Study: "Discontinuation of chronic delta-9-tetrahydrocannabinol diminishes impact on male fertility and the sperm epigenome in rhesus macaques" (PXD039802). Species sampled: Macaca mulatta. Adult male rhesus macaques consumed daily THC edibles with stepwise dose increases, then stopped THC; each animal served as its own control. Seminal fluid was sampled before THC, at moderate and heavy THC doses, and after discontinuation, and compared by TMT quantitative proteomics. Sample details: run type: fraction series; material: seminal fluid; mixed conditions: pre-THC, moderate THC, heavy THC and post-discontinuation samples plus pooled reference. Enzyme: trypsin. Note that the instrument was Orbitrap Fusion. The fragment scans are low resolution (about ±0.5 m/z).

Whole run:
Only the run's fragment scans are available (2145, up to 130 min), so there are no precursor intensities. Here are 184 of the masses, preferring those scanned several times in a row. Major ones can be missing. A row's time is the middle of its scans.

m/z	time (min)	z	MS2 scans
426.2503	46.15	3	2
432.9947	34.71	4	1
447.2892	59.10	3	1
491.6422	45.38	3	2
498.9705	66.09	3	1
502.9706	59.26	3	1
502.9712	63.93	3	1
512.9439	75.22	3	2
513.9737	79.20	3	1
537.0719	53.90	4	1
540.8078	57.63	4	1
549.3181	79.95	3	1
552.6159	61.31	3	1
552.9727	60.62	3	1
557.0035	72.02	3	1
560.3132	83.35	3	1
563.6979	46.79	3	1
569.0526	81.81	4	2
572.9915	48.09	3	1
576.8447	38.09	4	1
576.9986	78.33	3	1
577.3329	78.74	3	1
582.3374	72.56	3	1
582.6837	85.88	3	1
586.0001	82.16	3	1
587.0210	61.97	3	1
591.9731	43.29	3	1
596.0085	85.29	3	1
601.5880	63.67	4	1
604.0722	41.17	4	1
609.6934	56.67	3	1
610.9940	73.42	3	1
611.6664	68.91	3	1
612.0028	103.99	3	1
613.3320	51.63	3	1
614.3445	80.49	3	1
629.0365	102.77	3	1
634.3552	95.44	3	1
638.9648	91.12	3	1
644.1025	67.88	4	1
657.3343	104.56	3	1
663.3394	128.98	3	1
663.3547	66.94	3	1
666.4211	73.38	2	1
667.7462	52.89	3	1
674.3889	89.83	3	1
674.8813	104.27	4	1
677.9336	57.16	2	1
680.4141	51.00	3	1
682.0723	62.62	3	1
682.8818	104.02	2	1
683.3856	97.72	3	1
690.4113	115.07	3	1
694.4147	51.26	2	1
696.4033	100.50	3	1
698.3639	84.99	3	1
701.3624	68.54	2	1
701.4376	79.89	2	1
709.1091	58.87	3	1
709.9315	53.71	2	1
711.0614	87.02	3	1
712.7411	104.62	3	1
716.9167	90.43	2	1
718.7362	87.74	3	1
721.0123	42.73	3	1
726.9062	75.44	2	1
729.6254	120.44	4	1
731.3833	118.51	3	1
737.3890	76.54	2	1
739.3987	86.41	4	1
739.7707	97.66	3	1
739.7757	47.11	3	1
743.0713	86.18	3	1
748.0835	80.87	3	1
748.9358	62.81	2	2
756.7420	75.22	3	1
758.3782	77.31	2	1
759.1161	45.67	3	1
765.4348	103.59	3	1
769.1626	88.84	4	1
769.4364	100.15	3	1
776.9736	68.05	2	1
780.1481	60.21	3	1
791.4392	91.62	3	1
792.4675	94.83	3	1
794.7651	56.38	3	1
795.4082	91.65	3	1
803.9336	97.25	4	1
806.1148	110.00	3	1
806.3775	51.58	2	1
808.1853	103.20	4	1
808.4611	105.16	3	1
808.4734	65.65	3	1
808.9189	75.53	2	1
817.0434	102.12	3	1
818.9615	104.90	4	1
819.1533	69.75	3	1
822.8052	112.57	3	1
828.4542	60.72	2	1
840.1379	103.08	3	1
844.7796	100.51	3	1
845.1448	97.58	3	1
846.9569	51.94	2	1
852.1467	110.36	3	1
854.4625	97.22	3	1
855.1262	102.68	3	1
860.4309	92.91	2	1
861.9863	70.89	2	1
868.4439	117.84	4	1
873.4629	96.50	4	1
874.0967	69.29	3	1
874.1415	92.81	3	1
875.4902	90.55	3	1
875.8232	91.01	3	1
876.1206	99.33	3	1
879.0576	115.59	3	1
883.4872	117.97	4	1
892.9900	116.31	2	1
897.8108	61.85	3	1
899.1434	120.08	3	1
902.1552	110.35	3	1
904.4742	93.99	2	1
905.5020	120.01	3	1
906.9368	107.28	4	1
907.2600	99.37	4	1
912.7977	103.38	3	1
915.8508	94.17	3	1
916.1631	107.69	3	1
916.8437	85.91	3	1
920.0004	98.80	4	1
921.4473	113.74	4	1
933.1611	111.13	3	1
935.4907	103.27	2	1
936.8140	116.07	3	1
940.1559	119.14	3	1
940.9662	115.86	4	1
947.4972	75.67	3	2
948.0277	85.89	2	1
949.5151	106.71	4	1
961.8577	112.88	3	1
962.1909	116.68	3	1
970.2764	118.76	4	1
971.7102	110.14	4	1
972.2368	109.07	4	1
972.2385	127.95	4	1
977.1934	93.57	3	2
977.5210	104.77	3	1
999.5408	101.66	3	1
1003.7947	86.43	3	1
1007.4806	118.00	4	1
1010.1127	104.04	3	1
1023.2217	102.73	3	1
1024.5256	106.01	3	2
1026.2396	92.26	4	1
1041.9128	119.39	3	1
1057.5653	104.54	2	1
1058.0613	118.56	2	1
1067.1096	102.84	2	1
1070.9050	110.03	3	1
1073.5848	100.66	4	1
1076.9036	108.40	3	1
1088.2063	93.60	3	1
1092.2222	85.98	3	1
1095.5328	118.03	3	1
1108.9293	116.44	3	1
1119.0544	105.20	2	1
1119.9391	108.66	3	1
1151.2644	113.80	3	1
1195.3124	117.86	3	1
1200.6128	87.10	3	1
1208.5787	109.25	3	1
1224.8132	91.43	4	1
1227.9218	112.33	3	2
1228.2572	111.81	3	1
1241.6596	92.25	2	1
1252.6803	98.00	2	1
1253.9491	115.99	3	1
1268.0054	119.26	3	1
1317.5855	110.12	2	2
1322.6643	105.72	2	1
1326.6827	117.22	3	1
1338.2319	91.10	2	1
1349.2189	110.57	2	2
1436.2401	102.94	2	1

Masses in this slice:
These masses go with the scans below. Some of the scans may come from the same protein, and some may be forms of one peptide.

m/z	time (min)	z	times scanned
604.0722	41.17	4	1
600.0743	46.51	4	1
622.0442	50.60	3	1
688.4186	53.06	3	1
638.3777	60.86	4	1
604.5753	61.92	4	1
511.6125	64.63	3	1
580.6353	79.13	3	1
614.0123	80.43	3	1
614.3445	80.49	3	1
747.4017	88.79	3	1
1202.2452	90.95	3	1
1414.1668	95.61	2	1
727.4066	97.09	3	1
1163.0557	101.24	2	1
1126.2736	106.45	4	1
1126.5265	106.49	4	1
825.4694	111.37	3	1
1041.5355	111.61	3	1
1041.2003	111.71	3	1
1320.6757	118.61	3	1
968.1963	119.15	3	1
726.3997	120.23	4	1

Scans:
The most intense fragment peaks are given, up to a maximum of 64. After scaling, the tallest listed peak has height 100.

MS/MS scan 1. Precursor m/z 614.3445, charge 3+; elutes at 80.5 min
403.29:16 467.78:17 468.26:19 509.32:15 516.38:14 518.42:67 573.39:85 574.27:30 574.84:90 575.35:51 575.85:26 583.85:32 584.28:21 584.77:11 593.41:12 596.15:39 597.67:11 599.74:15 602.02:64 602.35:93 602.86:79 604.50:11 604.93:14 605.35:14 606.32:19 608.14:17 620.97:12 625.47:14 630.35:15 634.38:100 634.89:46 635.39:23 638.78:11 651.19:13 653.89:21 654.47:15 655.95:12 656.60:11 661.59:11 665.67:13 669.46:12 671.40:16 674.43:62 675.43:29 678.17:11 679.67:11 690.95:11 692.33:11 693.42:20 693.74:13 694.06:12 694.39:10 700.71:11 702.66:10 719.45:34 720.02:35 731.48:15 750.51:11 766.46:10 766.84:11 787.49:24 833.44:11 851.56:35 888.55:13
Proposed sequence: (+304.21)-YPGQTTTLTGLDIR via the M+1 peak (prob. 99%)
Source protein: Carbonic anhydrase (CA6, F7GGG0)
Interpreted peaks: 403.29 (y3), 468.26 (b1), 516.38 (y4), 518.42 (b7-H2O²⁺), 573.39 (y5), 574.27 (y5 iso1), 574.84 (b8-H2O²⁺), 583.85 (b8²⁺), 634.38 (b9²⁺), 674.43 (y6), 675.43 (y6 iso1), 719.45 (b11²⁺), 750.51 (b4), 787.49 (y7), 851.56 (b5), 888.55 (y8)

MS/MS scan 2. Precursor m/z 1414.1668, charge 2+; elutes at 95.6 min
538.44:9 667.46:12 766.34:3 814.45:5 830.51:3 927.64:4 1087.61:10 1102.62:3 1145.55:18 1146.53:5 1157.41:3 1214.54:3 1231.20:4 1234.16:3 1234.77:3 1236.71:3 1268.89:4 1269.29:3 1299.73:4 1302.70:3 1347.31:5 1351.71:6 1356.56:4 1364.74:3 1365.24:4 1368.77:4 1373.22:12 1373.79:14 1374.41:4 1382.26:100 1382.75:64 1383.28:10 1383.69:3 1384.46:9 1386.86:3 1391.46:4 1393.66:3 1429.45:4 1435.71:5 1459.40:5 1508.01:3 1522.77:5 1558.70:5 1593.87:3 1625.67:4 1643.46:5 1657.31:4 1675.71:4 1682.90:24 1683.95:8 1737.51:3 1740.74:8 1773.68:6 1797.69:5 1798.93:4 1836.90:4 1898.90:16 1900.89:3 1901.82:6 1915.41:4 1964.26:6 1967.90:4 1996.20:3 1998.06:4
Proposed sequence: (+304.21)-M(+15.99)FGSSVTDC(+57.02)SSNFC(+57.02)LFESK(+304.21) (prob. 99%)
Source protein: Serotransferrin (TF, F7DHR8)
Interpreted peaks: 538.44 (y2), 667.46 (y3), 814.45 (y4), 830.51 (b5), 927.64 (y5), 1087.61 (y6), 1145.55 (b8), 1146.53 (b8 iso1), 1234.77 (y7), 1364.74 (a10), 1435.71 (y9), 1522.77 (y10), 1682.90 (y11), 1683.95 (y11 iso1), 1740.74 (b13), 1898.90 (y13), 1900.89 (b14), 1998.06 (y14)

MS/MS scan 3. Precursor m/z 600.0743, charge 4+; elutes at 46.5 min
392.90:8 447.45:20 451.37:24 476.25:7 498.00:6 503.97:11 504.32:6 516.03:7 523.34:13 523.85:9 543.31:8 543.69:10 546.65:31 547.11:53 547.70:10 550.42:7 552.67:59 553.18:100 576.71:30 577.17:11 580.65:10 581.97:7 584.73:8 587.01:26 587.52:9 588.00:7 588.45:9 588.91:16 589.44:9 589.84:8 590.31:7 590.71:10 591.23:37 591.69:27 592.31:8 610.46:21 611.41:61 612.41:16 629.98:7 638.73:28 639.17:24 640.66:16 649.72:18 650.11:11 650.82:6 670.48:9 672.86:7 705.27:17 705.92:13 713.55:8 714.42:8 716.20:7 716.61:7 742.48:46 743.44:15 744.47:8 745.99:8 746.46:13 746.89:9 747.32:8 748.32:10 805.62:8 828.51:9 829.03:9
Proposed sequence: (+304.21)-GNK(+304.21)HMYSTQMC(+57.02)K(+304.21) (prob. 99%)
Source protein: Prostate and testis expressed 4 (PATE4, G7NCX6)
Interpreted peaks: 451.37 (y1), 476.25 (b2), 588.91 (b5²⁺), 611.41 (y2), 612.41 (y2 iso1), 670.48 (b6²⁺), 742.48 (y3), 743.44 (y3 iso1), 828.51 (b9²⁺)

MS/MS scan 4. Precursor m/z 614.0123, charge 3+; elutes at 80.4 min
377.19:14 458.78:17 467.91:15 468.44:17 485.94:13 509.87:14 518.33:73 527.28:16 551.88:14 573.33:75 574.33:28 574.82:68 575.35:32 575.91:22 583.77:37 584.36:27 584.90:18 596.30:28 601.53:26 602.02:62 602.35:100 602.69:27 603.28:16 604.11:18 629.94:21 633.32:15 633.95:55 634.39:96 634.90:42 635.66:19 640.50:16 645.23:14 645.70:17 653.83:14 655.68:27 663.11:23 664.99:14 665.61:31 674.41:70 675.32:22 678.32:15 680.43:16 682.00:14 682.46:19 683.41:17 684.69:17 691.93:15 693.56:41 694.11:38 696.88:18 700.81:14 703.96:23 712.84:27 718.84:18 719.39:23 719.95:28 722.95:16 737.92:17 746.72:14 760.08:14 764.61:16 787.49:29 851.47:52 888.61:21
Proposed sequence: (+304.21)-YPGQTTTLTGLDIR (prob. 90%)
Source protein: Carbonic anhydrase (CA6, F7GGG0)
Interpreted peaks: 468.44 (b1), 518.33 (b7-H2O²⁺), 527.28 (b7²⁺), 573.33 (y5), 574.33 (y5 iso1), 574.82 (b8-H2O²⁺), 583.77 (b8²⁺), 634.39 (b9²⁺), 663.11 (b10²⁺), 674.41 (y6), 675.32 (y6 iso1), 719.39 (b11²⁺), 787.49 (y7), 851.47 (b5), 888.61 (y8)

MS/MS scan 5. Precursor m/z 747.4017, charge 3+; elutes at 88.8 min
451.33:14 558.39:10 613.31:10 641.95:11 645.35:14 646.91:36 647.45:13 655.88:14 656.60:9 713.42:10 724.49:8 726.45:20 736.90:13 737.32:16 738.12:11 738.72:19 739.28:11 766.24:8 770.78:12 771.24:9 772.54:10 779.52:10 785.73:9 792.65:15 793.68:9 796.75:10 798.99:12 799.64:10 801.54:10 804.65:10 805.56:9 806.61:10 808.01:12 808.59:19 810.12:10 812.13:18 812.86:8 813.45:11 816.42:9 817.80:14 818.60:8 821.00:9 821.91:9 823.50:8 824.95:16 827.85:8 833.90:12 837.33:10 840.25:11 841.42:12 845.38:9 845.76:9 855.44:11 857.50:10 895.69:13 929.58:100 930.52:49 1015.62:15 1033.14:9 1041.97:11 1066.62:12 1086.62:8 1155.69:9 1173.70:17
Proposed sequence: unassigned

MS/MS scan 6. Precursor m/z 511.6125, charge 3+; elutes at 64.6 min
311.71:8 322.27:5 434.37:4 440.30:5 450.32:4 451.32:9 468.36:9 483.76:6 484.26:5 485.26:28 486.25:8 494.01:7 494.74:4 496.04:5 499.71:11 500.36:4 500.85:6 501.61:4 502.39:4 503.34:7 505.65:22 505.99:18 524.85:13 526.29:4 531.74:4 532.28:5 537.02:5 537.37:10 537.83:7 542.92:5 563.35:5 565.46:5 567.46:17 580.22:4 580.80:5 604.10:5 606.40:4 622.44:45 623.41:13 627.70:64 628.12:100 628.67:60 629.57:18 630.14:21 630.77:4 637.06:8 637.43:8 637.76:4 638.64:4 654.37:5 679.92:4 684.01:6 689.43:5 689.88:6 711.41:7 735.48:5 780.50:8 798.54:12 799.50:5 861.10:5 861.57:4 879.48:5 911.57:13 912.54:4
Proposed sequence: (+304.21)-YVSGSLHYFR (prob. 99%)
Source protein: Beta-galactosidase-1-like protein (GLB1L, G7N8Z4)
Interpreted peaks: 322.27 (y2), 468.36 (b1), 485.26 (y3), 486.25 (y3 iso1), 505.65 (p-H2O³⁺), 567.46 (b2), 606.40 (b8²⁺), 622.44 (y4), 623.41 (y4 iso1), 637.43 (b3-NH3), 654.37 (b3), 679.92 (b9²⁺), 711.41 (b4), 735.48 (y5), 780.50 (b5-H2O), 798.54 (b5), 799.50 (b5 iso1), 879.48 (y7), 911.57 (b6), 912.54 (b6 iso1)

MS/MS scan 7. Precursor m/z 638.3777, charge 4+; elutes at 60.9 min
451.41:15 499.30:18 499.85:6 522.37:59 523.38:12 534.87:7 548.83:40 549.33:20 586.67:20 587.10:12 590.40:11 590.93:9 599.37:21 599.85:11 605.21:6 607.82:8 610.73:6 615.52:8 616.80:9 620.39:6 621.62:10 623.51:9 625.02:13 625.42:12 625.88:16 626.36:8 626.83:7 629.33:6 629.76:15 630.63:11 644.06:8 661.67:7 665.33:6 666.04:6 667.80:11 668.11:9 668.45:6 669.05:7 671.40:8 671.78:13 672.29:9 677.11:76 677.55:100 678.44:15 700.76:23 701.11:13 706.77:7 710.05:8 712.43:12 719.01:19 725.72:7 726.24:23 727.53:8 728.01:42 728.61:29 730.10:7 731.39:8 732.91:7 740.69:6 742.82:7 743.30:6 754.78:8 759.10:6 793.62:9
Proposed sequence: (+304.21)-HVGDLGNVTAGK(+304.21)DGVAK(+304.21) (prob. 99%)
Source protein: Superoxide dismutase [Cu-Zn] (SOD1, Q8HXQ0)
Interpreted peaks: 451.41 (y1), 522.37 (y2), 548.83 (b8²⁺), 599.37 (b9²⁺), 621.62 (y3), 677.55 (y8²⁺), 728.01 (y9²⁺), 793.62 (y5)

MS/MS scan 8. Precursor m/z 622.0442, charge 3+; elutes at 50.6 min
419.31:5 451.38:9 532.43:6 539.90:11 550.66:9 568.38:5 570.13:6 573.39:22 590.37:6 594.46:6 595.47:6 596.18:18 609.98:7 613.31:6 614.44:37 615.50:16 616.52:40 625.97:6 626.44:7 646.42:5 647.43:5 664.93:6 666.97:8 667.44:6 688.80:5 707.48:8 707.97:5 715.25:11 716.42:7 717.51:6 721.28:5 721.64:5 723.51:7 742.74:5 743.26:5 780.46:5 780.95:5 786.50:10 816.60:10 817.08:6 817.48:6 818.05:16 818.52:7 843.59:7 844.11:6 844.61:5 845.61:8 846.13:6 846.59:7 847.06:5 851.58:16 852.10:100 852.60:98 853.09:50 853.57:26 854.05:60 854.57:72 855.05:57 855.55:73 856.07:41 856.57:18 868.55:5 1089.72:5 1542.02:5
Proposed sequence: (+304.21)-NLNK(+304.21)GDYK(+304.21) (prob. 90%)
Source protein: Serotransferrin (TF, F7DHR8)
Interpreted peaks: 419.31 (b1), 451.38 (y1), 532.43 (b2), 539.90 (b4²⁺), 568.38 (b5²⁺), 609.98 (y5²⁺), 614.44 (y2), 615.50 (y2 iso1), 616.52 (p-H2O³⁺), 625.97 (b6²⁺), 646.42 (b3), 666.97 (y6²⁺), 707.48 (b7²⁺), 723.51 (y7²⁺), 786.50 (y4)

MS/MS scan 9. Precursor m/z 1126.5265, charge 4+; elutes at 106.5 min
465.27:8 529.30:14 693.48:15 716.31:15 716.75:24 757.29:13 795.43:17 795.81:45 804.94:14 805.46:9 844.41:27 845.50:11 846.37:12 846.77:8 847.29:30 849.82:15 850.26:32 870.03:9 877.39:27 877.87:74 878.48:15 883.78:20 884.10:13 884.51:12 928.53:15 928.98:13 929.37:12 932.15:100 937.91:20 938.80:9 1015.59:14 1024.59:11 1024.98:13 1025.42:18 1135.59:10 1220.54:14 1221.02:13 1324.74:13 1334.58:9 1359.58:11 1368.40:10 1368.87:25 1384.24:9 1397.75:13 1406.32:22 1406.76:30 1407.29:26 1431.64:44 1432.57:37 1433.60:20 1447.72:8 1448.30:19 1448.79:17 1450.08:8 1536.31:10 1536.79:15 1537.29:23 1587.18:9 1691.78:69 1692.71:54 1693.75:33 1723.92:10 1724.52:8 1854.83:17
Proposed sequence: (+304.21)-SPGFHVQSWYDEVK(+304.21)DYTYPYPSEC(+57.02)NPWC(+57.02)PER via the M+1 peak (prob. 65%)
Source protein: Cysteine-rich secretory protein LCCL domain-containing 2 (CRISPLD2, I0FG20), if the peptide is right
Interpreted peaks: 465.27 (b6²⁺), 693.48 (b4), 716.31 (y11²⁺), 795.81 (b15³⁺), 804.94 (b11²⁺), 844.41 (y6), 845.50 (y6 iso1), 846.37 (y13²⁺), 850.26 (b16³⁺), 1220.54 (b25³⁺), 1324.74 (b17²⁺ or y18-H2O²⁺), 1334.58 (y10), 1368.40 (b28³⁺), 1406.32 (b18²⁺), 1431.64 (y11), 1432.57 (y11 iso1), 1447.72 (y20²⁺), 1536.31 (b20²⁺), 1587.18 (y22²⁺), 1691.78 (y13), 1692.71 (y13 iso1), 1854.83 (y14)

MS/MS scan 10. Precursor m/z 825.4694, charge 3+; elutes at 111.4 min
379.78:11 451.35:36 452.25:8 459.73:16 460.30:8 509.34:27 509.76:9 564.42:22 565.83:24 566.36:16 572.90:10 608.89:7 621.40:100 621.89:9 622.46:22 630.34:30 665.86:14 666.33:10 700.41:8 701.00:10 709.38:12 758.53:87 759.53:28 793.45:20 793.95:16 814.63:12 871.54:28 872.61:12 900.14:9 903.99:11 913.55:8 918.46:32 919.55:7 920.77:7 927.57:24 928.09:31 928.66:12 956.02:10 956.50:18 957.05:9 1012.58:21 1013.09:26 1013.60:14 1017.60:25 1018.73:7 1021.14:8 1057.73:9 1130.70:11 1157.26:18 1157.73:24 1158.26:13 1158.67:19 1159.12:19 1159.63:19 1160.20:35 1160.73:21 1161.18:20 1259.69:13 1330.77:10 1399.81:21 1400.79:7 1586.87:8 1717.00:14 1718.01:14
Proposed sequence: (+304.21)-ENQLEVLEASWLHGLK(+304.21) (prob. 99%)
Source protein: Leucine rich alpha-2-glycoprotein 1 (LRG1, F7HCV8)
Interpreted peaks: 379.78 (y4²⁺), 451.35 (y1), 452.25 (y1 iso1), 509.34 (b6²⁺), 564.42 (y2), 572.90 (y7²⁺), 621.40 (y3), 630.34 (b8²⁺), 665.86 (b9²⁺), 700.41 (b10-H2O²⁺), 709.38 (b10²⁺), 758.53 (y4), 759.53 (y4 iso1), 793.45 (b11-H2O²⁺), 871.54 (y5), 872.61 (y5 iso1), 900.14 (y13²⁺), 918.46 (b5), 919.55 (b5 iso1), 927.57 (b13²⁺), 956.02 (b14²⁺), 1017.60 (b6), 1018.73 (b6 iso1), 1021.14 (y15²⁺), 1057.73 (y6), 1130.70 (b7), 1259.69 (b8), 1330.77 (b9), 1399.81 (b10-H2O), 1400.79 (b10-H2O iso1), 1586.87 (b11-NH3), 1717.00 (b12), 1718.01 (b12 iso1)

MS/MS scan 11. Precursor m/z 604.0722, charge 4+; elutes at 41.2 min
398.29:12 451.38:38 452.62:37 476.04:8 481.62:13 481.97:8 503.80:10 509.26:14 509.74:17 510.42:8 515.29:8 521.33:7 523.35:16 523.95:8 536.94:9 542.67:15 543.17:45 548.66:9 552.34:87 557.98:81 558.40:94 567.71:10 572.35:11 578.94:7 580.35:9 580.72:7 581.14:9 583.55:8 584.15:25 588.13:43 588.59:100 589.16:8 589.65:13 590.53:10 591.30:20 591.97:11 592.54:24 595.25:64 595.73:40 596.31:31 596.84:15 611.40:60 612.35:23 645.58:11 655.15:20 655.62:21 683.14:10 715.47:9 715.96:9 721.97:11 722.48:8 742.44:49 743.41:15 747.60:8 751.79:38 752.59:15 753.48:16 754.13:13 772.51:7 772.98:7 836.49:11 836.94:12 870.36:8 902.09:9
Against scan 3, this peptide measures about 15.99 Da heavier. Shared peaks include that scan's y1, y2 and y3. Shifted by that mass, divided by the ion's charge: scan 3's b9²⁺ to 836.49.
Proposed sequence: (+304.21)-GNK(+304.21)HM(+15.99)YSTQMC(+57.02)K(+304.21) (prob. 99%)
Source protein: Prostate and testis expressed 4 (PATE4, G7NCX6)
Interpreted peaks: 451.38 (y1), 523.35 (b4²⁺), 611.40 (y2), 612.35 (y2 iso1), 721.97 (b7²⁺), 742.44 (y3), 743.41 (y3 iso1), 753.48 (y9²⁺), 772.51 (b8²⁺), 836.49 (b9²⁺), 870.36 (y4), 902.09 (b10²⁺)

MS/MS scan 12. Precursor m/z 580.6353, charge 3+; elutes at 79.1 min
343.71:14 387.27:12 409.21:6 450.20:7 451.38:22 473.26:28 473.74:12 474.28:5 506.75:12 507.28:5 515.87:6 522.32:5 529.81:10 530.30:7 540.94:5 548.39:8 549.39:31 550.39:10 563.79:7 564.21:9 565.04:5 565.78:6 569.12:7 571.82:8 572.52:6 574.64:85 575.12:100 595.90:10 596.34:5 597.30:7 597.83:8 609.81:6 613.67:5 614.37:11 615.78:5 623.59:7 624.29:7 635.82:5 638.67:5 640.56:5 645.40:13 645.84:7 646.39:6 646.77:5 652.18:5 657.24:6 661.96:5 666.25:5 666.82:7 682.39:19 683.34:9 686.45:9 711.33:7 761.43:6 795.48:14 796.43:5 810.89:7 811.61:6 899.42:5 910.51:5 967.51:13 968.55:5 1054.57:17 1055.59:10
Proposed sequence: (+304.21)-LMHSGDLC(+57.02)LSFR (prob. 99%)
Source protein: Nephronectin (NPNT, A0A1D5Q1N7)
Interpreted peaks: 343.71 (b3²⁺), 387.27 (b4²⁺), 409.21 (y3), 473.26 (b6²⁺), 522.32 (y4), 529.81 (b7²⁺), 549.39 (b2), 550.39 (b2 iso1), 575.12 (p-H2O³⁺), 596.34 (y10²⁺), 609.81 (b8²⁺), 661.96 (y11²⁺), 682.39 (y5), 683.34 (y5 iso1), 686.45 (b3), 795.48 (y6), 796.43 (y6 iso1), 910.51 (y7), 967.51 (y8), 968.55 (y8 iso1), 1054.57 (y9), 1055.59 (y9 iso1)

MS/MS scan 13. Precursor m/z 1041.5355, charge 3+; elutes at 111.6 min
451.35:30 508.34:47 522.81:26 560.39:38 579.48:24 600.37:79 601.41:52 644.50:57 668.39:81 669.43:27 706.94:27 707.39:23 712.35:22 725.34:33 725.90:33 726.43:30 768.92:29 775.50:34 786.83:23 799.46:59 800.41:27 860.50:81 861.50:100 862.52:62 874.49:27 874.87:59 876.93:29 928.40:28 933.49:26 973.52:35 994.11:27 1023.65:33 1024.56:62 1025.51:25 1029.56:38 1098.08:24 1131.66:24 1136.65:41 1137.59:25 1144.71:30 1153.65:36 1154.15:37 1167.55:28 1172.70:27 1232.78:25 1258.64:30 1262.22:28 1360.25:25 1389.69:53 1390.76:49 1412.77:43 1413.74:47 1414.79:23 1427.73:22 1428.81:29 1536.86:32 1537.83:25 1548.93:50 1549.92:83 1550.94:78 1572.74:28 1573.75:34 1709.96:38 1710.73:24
Proposed sequence: (+304.21)-GVVLTSDC(+57.02)PGVFSAGLDLTEMC(+57.02)GK(+304.21) via the M+1 peak (prob. 99%)
Source protein: Enoyl-CoA delta isomerase 1, mitochondrial (ECI1, A0A5F8A7M1)
Interpreted peaks: 451.35 (y1), 508.34 (y2), 560.39 (b3), 668.39 (y3), 669.43 (y3 iso1), 768.92 (b12²⁺), 799.46 (y4), 800.41 (y4 iso1), 861.50 (b6), 862.52 (b6 iso1), 876.93 (b15²⁺), 928.40 (y5), 933.49 (b16²⁺), 1029.56 (y6), 1136.65 (b8), 1137.59 (b8 iso1), 1389.69 (b11), 1390.76 (b11 iso1), 1427.73 (y10), 1536.86 (b12), 1537.83 (b12 iso1)

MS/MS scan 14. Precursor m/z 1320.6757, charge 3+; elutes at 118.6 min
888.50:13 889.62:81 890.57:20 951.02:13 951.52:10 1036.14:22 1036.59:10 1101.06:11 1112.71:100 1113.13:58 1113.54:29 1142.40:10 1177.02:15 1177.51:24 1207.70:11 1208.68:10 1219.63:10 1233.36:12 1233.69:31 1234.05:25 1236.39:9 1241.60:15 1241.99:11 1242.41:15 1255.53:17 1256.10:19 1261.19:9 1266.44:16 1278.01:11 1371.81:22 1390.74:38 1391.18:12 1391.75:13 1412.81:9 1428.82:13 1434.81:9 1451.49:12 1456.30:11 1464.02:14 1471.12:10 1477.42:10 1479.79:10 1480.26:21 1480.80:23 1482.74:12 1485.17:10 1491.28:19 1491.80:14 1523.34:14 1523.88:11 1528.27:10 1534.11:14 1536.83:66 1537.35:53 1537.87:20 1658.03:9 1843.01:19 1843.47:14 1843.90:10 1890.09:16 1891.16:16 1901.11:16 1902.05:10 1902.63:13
Proposed sequence: no peptide assigned

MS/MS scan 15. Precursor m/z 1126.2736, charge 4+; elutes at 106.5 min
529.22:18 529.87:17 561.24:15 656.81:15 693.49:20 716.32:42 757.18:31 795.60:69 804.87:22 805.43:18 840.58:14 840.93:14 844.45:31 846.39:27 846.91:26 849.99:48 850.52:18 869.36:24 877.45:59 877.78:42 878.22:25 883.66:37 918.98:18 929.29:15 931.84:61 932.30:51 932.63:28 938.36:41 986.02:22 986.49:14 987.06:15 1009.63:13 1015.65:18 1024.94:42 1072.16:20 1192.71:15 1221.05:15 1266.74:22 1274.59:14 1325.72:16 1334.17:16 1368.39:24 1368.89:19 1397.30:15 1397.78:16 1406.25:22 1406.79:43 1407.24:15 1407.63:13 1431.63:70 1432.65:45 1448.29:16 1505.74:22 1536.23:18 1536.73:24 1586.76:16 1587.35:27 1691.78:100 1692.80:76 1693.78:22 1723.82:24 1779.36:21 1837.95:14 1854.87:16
Proposed sequence: (+304.21)-SPGFHVQSWYDEVK(+304.21)DYTYPYPSEC(+57.02)NPWC(+57.02)PER (prob. 99%)
Source protein: Cysteine-rich secretory protein LCCL domain-containing 2 (CRISPLD2, I0FG20)
Interpreted peaks: 561.24 (y4), 693.49 (b4), 716.32 (y11²⁺), 795.60 (b15³⁺), 804.87 (b11²⁺), 844.45 (y6), 846.39 (y13²⁺), 849.99 (b16³⁺), 869.36 (b12²⁺), 883.66 (b17³⁺), 918.98 (b13²⁺), 1024.94 (b20³⁺), 1192.71 (b15²⁺), 1274.59 (b16²⁺), 1368.39 (b28³⁺), 1397.30 (b18-H2O²⁺), 1406.25 (b18²⁺), 1431.63 (y11), 1432.65 (y11 iso1), 1536.73 (b20²⁺), 1586.76 (y22²⁺), 1691.78 (y13), 1692.80 (y13 iso1), 1854.87 (y14)

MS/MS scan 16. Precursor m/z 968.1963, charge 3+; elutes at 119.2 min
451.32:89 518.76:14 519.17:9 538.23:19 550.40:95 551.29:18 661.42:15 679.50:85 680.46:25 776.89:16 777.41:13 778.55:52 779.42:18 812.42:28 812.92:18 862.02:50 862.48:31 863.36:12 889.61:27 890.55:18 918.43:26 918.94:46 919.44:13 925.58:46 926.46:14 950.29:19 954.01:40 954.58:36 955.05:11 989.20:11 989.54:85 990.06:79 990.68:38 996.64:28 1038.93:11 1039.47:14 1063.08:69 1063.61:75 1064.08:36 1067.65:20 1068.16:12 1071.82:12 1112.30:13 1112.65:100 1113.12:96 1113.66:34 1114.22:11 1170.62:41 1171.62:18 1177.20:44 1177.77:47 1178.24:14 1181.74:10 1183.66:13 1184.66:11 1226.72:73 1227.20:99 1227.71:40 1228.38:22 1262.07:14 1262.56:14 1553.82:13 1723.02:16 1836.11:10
Proposed sequence: (+304.21)-SYETAQDAPDGLAVLAAFVEVK(+304.21) (prob. 90%)
Source protein: Carbonic anhydrase (CA6, F7GGG0)
Interpreted peaks: 451.32 (y1), 550.40 (y2), 551.29 (y2 iso1), 661.42 (y3-H2O), 679.50 (y3), 680.46 (y3 iso1), 776.89 (b12²⁺), 778.55 (y4), 779.42 (y4 iso1), 812.42 (b13²⁺), 862.02 (b14²⁺), 918.94 (b15²⁺), 925.58 (y5), 926.46 (y5 iso1), 954.01 (b16²⁺), 989.54 (b17²⁺), 996.64 (y6), 1063.08 (b18²⁺), 1067.65 (y7), 1112.65 (b19²⁺), 1170.62 (b8), 1171.62 (b8 iso1), 1177.20 (b20²⁺), 1226.72 (b21²⁺), 1723.02 (b14)

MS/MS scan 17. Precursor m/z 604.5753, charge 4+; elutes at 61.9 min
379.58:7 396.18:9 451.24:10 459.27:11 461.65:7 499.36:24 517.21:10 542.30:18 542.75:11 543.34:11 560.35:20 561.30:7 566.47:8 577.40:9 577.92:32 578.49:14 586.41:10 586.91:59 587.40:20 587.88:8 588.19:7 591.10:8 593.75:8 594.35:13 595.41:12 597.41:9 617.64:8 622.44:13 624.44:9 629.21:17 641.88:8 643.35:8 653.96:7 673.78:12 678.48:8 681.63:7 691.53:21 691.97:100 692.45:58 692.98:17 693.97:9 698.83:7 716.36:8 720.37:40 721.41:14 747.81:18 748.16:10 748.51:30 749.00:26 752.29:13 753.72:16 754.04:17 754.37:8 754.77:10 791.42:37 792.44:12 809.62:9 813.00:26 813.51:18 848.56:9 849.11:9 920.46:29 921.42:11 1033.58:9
Proposed sequence: (+304.21)-K(+304.21)C(+57.02)STSPLLEAC(+57.02)TFHR (prob. 99%)
Source protein: Serotransferrin (TF, F7DHR8)
Interpreted peaks: 459.27 (y3), 517.21 (y8²⁺), 542.30 (y4-H2O), 560.35 (y4), 561.30 (y4 iso1), 586.91 (b5²⁺), 622.44 (y10²⁺), 691.97 (b7²⁺), 716.36 (y12²⁺), 720.37 (y5), 721.41 (y5 iso1), 748.51 (b8²⁺), 791.42 (y6), 792.44 (y6 iso1), 813.00 (b9²⁺), 848.56 (b10²⁺), 920.46 (y7), 921.42 (y7 iso1), 1033.58 (y8)

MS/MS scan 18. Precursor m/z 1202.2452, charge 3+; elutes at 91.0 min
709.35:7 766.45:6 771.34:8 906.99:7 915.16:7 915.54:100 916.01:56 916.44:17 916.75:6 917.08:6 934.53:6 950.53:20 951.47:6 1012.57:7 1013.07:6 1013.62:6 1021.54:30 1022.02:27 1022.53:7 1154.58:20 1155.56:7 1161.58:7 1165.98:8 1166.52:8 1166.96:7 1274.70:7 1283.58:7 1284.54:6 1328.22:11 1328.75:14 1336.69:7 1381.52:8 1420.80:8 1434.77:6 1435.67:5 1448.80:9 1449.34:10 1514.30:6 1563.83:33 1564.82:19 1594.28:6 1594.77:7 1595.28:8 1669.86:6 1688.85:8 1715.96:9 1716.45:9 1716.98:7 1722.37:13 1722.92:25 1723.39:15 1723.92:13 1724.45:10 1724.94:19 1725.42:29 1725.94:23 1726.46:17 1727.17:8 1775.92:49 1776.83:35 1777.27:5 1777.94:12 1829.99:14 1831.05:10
Proposed sequence: (+304.21)-LC(+57.02)MGPSPNLC(+57.02)EPN(+0.98)NK(+304.21)EGYYGYTGAFR (prob. 90%); or (+304.21)-LC(+57.02)MGPSPNLC(+57.02)EPNN(+0.98)K(+304.21)EGYYGYTGAFR (prob. 5%)
The doubt is over which residue is modified.
Source protein: Serotransferrin (TF, F7DHR8)
Interpreted peaks (top candidate): 709.35 (b3), 766.45 (b4), 771.34 (y7), 915.54 (y13²⁺), 934.53 (y8), 950.53 (b6), 951.47 (b6 iso1), 1012.57 (y15-H2O²⁺), 1021.54 (y15²⁺), 1154.58 (y10), 1155.56 (y10 iso1), 1165.98 (y17²⁺), 1274.70 (b9), 1283.58 (y11), 1284.54 (y11 iso1), 1328.22 (y20²⁺), 1434.77 (b10), 1435.67 (b10 iso1), 1448.80 (y23²⁺), 1514.30 (y24²⁺), 1563.83 (b11), 1564.82 (b11 iso1), 1594.28 (y25²⁺), 1715.96 (y12), 1775.92 (b13), 1776.83 (b13 iso1), 1829.99 (y13), 1831.05 (y13 iso1)

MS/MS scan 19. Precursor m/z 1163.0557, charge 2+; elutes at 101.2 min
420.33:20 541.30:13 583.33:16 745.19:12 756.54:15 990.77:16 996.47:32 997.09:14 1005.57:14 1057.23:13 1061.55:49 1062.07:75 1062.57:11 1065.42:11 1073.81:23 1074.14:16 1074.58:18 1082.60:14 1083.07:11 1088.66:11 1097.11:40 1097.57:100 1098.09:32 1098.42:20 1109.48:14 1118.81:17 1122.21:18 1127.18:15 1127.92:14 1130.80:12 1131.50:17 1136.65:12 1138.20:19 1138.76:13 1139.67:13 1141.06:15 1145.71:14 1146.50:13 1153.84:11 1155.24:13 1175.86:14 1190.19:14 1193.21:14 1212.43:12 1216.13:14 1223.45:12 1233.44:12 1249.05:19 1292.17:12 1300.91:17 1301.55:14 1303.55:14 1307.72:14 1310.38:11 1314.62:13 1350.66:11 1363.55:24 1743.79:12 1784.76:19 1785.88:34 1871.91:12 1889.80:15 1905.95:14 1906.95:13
Proposed sequence: (+304.21)-DYPENTYYSSFISHLAN (prob. 99%)
Source protein: Carbonic anhydrase (CA6, F7GGG0)
Interpreted peaks: 420.33 (b1), 541.30 (y5), 583.33 (b2), 996.47 (a6), 1061.55 (b15²⁺), 1097.11 (b16²⁺), 1138.76 (y10), 1153.84 (p-H2O²⁺), 1301.55 (y11), 1350.66 (b8), 1784.76 (b12), 1871.91 (b13), 1905.95 (y16), 1906.95 (y16 iso1)

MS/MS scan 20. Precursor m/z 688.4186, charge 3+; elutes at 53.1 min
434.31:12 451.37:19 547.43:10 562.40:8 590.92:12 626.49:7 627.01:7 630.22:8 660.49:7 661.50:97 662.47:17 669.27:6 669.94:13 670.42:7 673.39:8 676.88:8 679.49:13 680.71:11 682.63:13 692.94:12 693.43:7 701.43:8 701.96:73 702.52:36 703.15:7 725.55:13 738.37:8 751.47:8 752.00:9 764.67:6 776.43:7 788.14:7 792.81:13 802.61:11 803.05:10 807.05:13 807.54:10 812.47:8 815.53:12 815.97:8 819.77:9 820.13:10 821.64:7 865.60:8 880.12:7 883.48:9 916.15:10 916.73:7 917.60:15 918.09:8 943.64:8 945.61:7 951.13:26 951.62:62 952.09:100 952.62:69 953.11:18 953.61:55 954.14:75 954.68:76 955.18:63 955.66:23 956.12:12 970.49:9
Proposed sequence: (+304.21)-EQYSASK(+304.21)PLK(+304.21) (prob. 99%)
Source protein: Adenosylhomocysteinase (AHCY, H9ES33)
Interpreted peaks: 434.31 (b1), 451.37 (y1), 547.43 (y2-NH3 or y4²⁺), 562.40 (b2), 590.92 (y5²⁺), 626.49 (y6²⁺), 661.50 (y3), 662.47 (y3 iso1), 669.94 (y7²⁺), 682.63 (p-H2O³⁺), 701.96 (b7²⁺), 725.55 (b3), 751.47 (y8²⁺), 812.47 (b4), 815.53 (y9²⁺), 883.48 (b5), 970.49 (b6)

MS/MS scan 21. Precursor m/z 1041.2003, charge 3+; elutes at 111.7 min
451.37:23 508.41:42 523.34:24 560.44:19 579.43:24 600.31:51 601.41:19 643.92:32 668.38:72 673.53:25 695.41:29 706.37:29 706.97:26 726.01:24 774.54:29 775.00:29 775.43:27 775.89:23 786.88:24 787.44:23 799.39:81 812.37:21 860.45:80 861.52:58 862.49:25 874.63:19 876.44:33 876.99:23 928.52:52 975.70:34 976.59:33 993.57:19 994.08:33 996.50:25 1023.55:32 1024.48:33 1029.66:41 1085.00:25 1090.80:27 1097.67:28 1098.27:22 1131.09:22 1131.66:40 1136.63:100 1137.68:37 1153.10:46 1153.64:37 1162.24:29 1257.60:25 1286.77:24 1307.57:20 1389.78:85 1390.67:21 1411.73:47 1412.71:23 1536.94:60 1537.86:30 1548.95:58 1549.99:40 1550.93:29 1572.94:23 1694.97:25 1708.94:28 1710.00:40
Proposed sequence: (+304.21)-GVVLTSDC(+57.02)PGVFSAGLDLTEMC(+57.02)GK(+304.21) (prob. 99%)
Source protein: Enoyl-CoA delta isomerase 1, mitochondrial (ECI1, A0A5F8A7M1)
Interpreted peaks: 451.37 (y1), 508.41 (y2), 560.44 (b3), 668.38 (y3), 673.53 (b4), 695.41 (b11²⁺), 774.54 (b5), 799.39 (y4), 812.37 (b13²⁺), 876.44 (b15²⁺), 928.52 (y5), 993.57 (y16²⁺), 1029.66 (y6), 1097.67 (b19²⁺), 1131.09 (y18²⁺), 1136.63 (b8), 1137.68 (b8 iso1), 1153.10 (b20-H2O²⁺), 1162.24 (b20²⁺), 1257.60 (y8), 1307.57 (b22²⁺), 1389.78 (b11), 1390.67 (b11 iso1), 1536.94 (b12), 1537.86 (b12 iso1), 1694.97 (b14)

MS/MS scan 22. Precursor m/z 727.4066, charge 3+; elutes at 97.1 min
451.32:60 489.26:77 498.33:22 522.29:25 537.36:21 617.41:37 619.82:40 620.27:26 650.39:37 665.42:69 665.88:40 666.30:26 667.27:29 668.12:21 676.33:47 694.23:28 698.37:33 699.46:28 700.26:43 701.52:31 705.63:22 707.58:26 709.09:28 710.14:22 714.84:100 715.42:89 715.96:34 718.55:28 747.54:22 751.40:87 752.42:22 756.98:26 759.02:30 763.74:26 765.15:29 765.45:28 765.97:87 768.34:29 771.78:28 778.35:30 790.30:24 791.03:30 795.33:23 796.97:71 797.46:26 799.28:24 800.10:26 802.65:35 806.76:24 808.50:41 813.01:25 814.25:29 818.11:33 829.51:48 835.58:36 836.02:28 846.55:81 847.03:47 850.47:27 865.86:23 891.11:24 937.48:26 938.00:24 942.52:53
Proposed sequence: (+304.21)-AAAVSSGFN(+0.98)GAIQLVSLGGR (prob. 65%)
Source protein: Agrin (AGRN, A0A1D5QLN8), if the peptide is right
Interpreted peaks: 489.26 (y5), 617.41 (b4), 619.82 (b11²⁺), 676.33 (b12²⁺), 701.52 (y7), 796.97 (b14²⁺), 829.51 (y8), 846.55 (b15²⁺), 942.52 (y9)

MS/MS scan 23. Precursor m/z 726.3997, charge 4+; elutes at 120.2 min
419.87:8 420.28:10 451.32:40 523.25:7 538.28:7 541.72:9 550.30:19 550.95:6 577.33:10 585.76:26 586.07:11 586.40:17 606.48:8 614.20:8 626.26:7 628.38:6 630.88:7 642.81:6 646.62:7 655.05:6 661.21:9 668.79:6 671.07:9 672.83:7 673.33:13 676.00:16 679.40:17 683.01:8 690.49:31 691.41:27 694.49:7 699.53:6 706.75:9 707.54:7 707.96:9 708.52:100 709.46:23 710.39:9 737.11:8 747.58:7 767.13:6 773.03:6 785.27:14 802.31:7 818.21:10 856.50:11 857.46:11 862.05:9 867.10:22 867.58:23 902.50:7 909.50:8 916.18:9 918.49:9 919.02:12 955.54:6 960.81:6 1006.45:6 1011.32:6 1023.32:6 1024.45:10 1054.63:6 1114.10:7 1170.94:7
Same neutral mass as scan 16, in a different charge state. The peaks in common include scan 16's b14²⁺, b15²⁺, y1, y2 and y3.
Proposed sequence: (+304.21)-SYETAQDAPDGLAVLAAFVEVK(+304.21) (prob. 90%)
Source protein: Carbonic anhydrase (CA6, F7GGG0)
Interpreted peaks: 451.32 (y1), 550.30 (y2), 676.00 (y10²⁺), 679.40 (y3), 785.27 (b4), 856.50 (b5), 862.05 (b14²⁺), 867.10 (y14²⁺), 902.50 (y15²⁺), 909.50 (b15-H2O²⁺), 918.49 (b15²⁺), 1024.45 (y17²⁺)

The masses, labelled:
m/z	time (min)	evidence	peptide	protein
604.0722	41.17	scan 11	(+304.21)-GNK(+304.21)HM(+15.99)YSTQMC(+57.02)K(+304.21)	PATE4
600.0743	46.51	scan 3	(+304.21)-GNK(+304.21)HMYSTQMC(+57.02)K(+304.21)	PATE4
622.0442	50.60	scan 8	(+304.21)-NLNK(+304.21)GDYK(+304.21)	Serotransferrin (F7DHR8)
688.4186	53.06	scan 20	(+304.21)-EQYSASK(+304.21)PLK(+304.21)	AHCY
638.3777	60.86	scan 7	(+304.21)-HVGDLGNVTAGK(+304.21)DGVAK(+304.21)	SOD1
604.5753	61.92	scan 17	(+304.21)-K(+304.21)C(+57.02)STSPLLEAC(+57.02)TFHR	Serotransferrin (F7DHR8)
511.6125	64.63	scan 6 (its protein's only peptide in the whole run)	(+304.21)-YVSGSLHYFR	GLB1L (rests on one peptide)
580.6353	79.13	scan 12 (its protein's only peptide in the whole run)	(+304.21)-LMHSGDLC(+57.02)LSFR	NPNT (rests on one peptide)
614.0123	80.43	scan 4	(+304.21)-YPGQTTTLTGLDIR	CA6
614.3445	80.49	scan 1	(+304.21)-YPGQTTTLTGLDIR via the M+1 peak	CA6
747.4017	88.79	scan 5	unlabelled	-
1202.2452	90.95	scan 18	(+304.21)-LC(+57.02)MGPSPNLC(+57.02)EPN(+0.98)NK(+304.21)EGYYGYTGAFR (site uncertain)	Serotransferrin (F7DHR8)
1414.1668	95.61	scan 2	(+304.21)-M(+15.99)FGSSVTDC(+57.02)SSNFC(+57.02)LFESK(+304.21)	Serotransferrin (F7DHR8)
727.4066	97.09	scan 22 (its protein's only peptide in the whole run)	(+304.21)-AAAVSSGFN(+0.98)GAIQLVSLGGR (uncertain)	AGRN, if the peptide is right (rests on one peptide)
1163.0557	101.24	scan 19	(+304.21)-DYPENTYYSSFISHLAN	CA6
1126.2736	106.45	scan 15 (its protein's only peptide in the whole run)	(+304.21)-SPGFHVQSWYDEVK(+304.21)DYTYPYPSEC(+57.02)NPWC(+57.02)PER	CRISPLD2 (rests on one peptide)
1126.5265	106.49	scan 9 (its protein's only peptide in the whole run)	(+304.21)-SPGFHVQSWYDEVK(+304.21)DYTYPYPSEC(+57.02)NPWC(+57.02)PER via the M+1 peak (uncertain)	CRISPLD2, if the peptide is right (rests on one peptide)
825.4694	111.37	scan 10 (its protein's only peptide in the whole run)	(+304.21)-ENQLEVLEASWLHGLK(+304.21)	LRG1 (rests on one peptide)
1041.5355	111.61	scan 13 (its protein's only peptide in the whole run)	(+304.21)-GVVLTSDC(+57.02)PGVFSAGLDLTEMC(+57.02)GK(+304.21) via the M+1 peak	ECI1 (rests on one peptide)
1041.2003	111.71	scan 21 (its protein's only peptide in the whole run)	(+304.21)-GVVLTSDC(+57.02)PGVFSAGLDLTEMC(+57.02)GK(+304.21)	ECI1 (rests on one peptide)
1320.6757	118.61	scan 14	unlabelled	-
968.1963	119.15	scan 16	(+304.21)-SYETAQDAPDGLAVLAAFVEVK(+304.21)	CA6
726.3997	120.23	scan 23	(+304.21)-SYETAQDAPDGLAVLAAFVEVK(+304.21)	CA6

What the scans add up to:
- Scans 1, 4, 16, 19 and 23: 3 peptides of Carbonic anhydrase (CA6, F7GGG0). These scans cover residues 152-190 and 193-206 of its 336 residues.
- Scans 2, 8, 17 and 18: 4 peptides of Serotransferrin (TF, F7DHR8). These scans cover residues 516-541, 572-579, 626-644 and 683-697 of its 698 residues.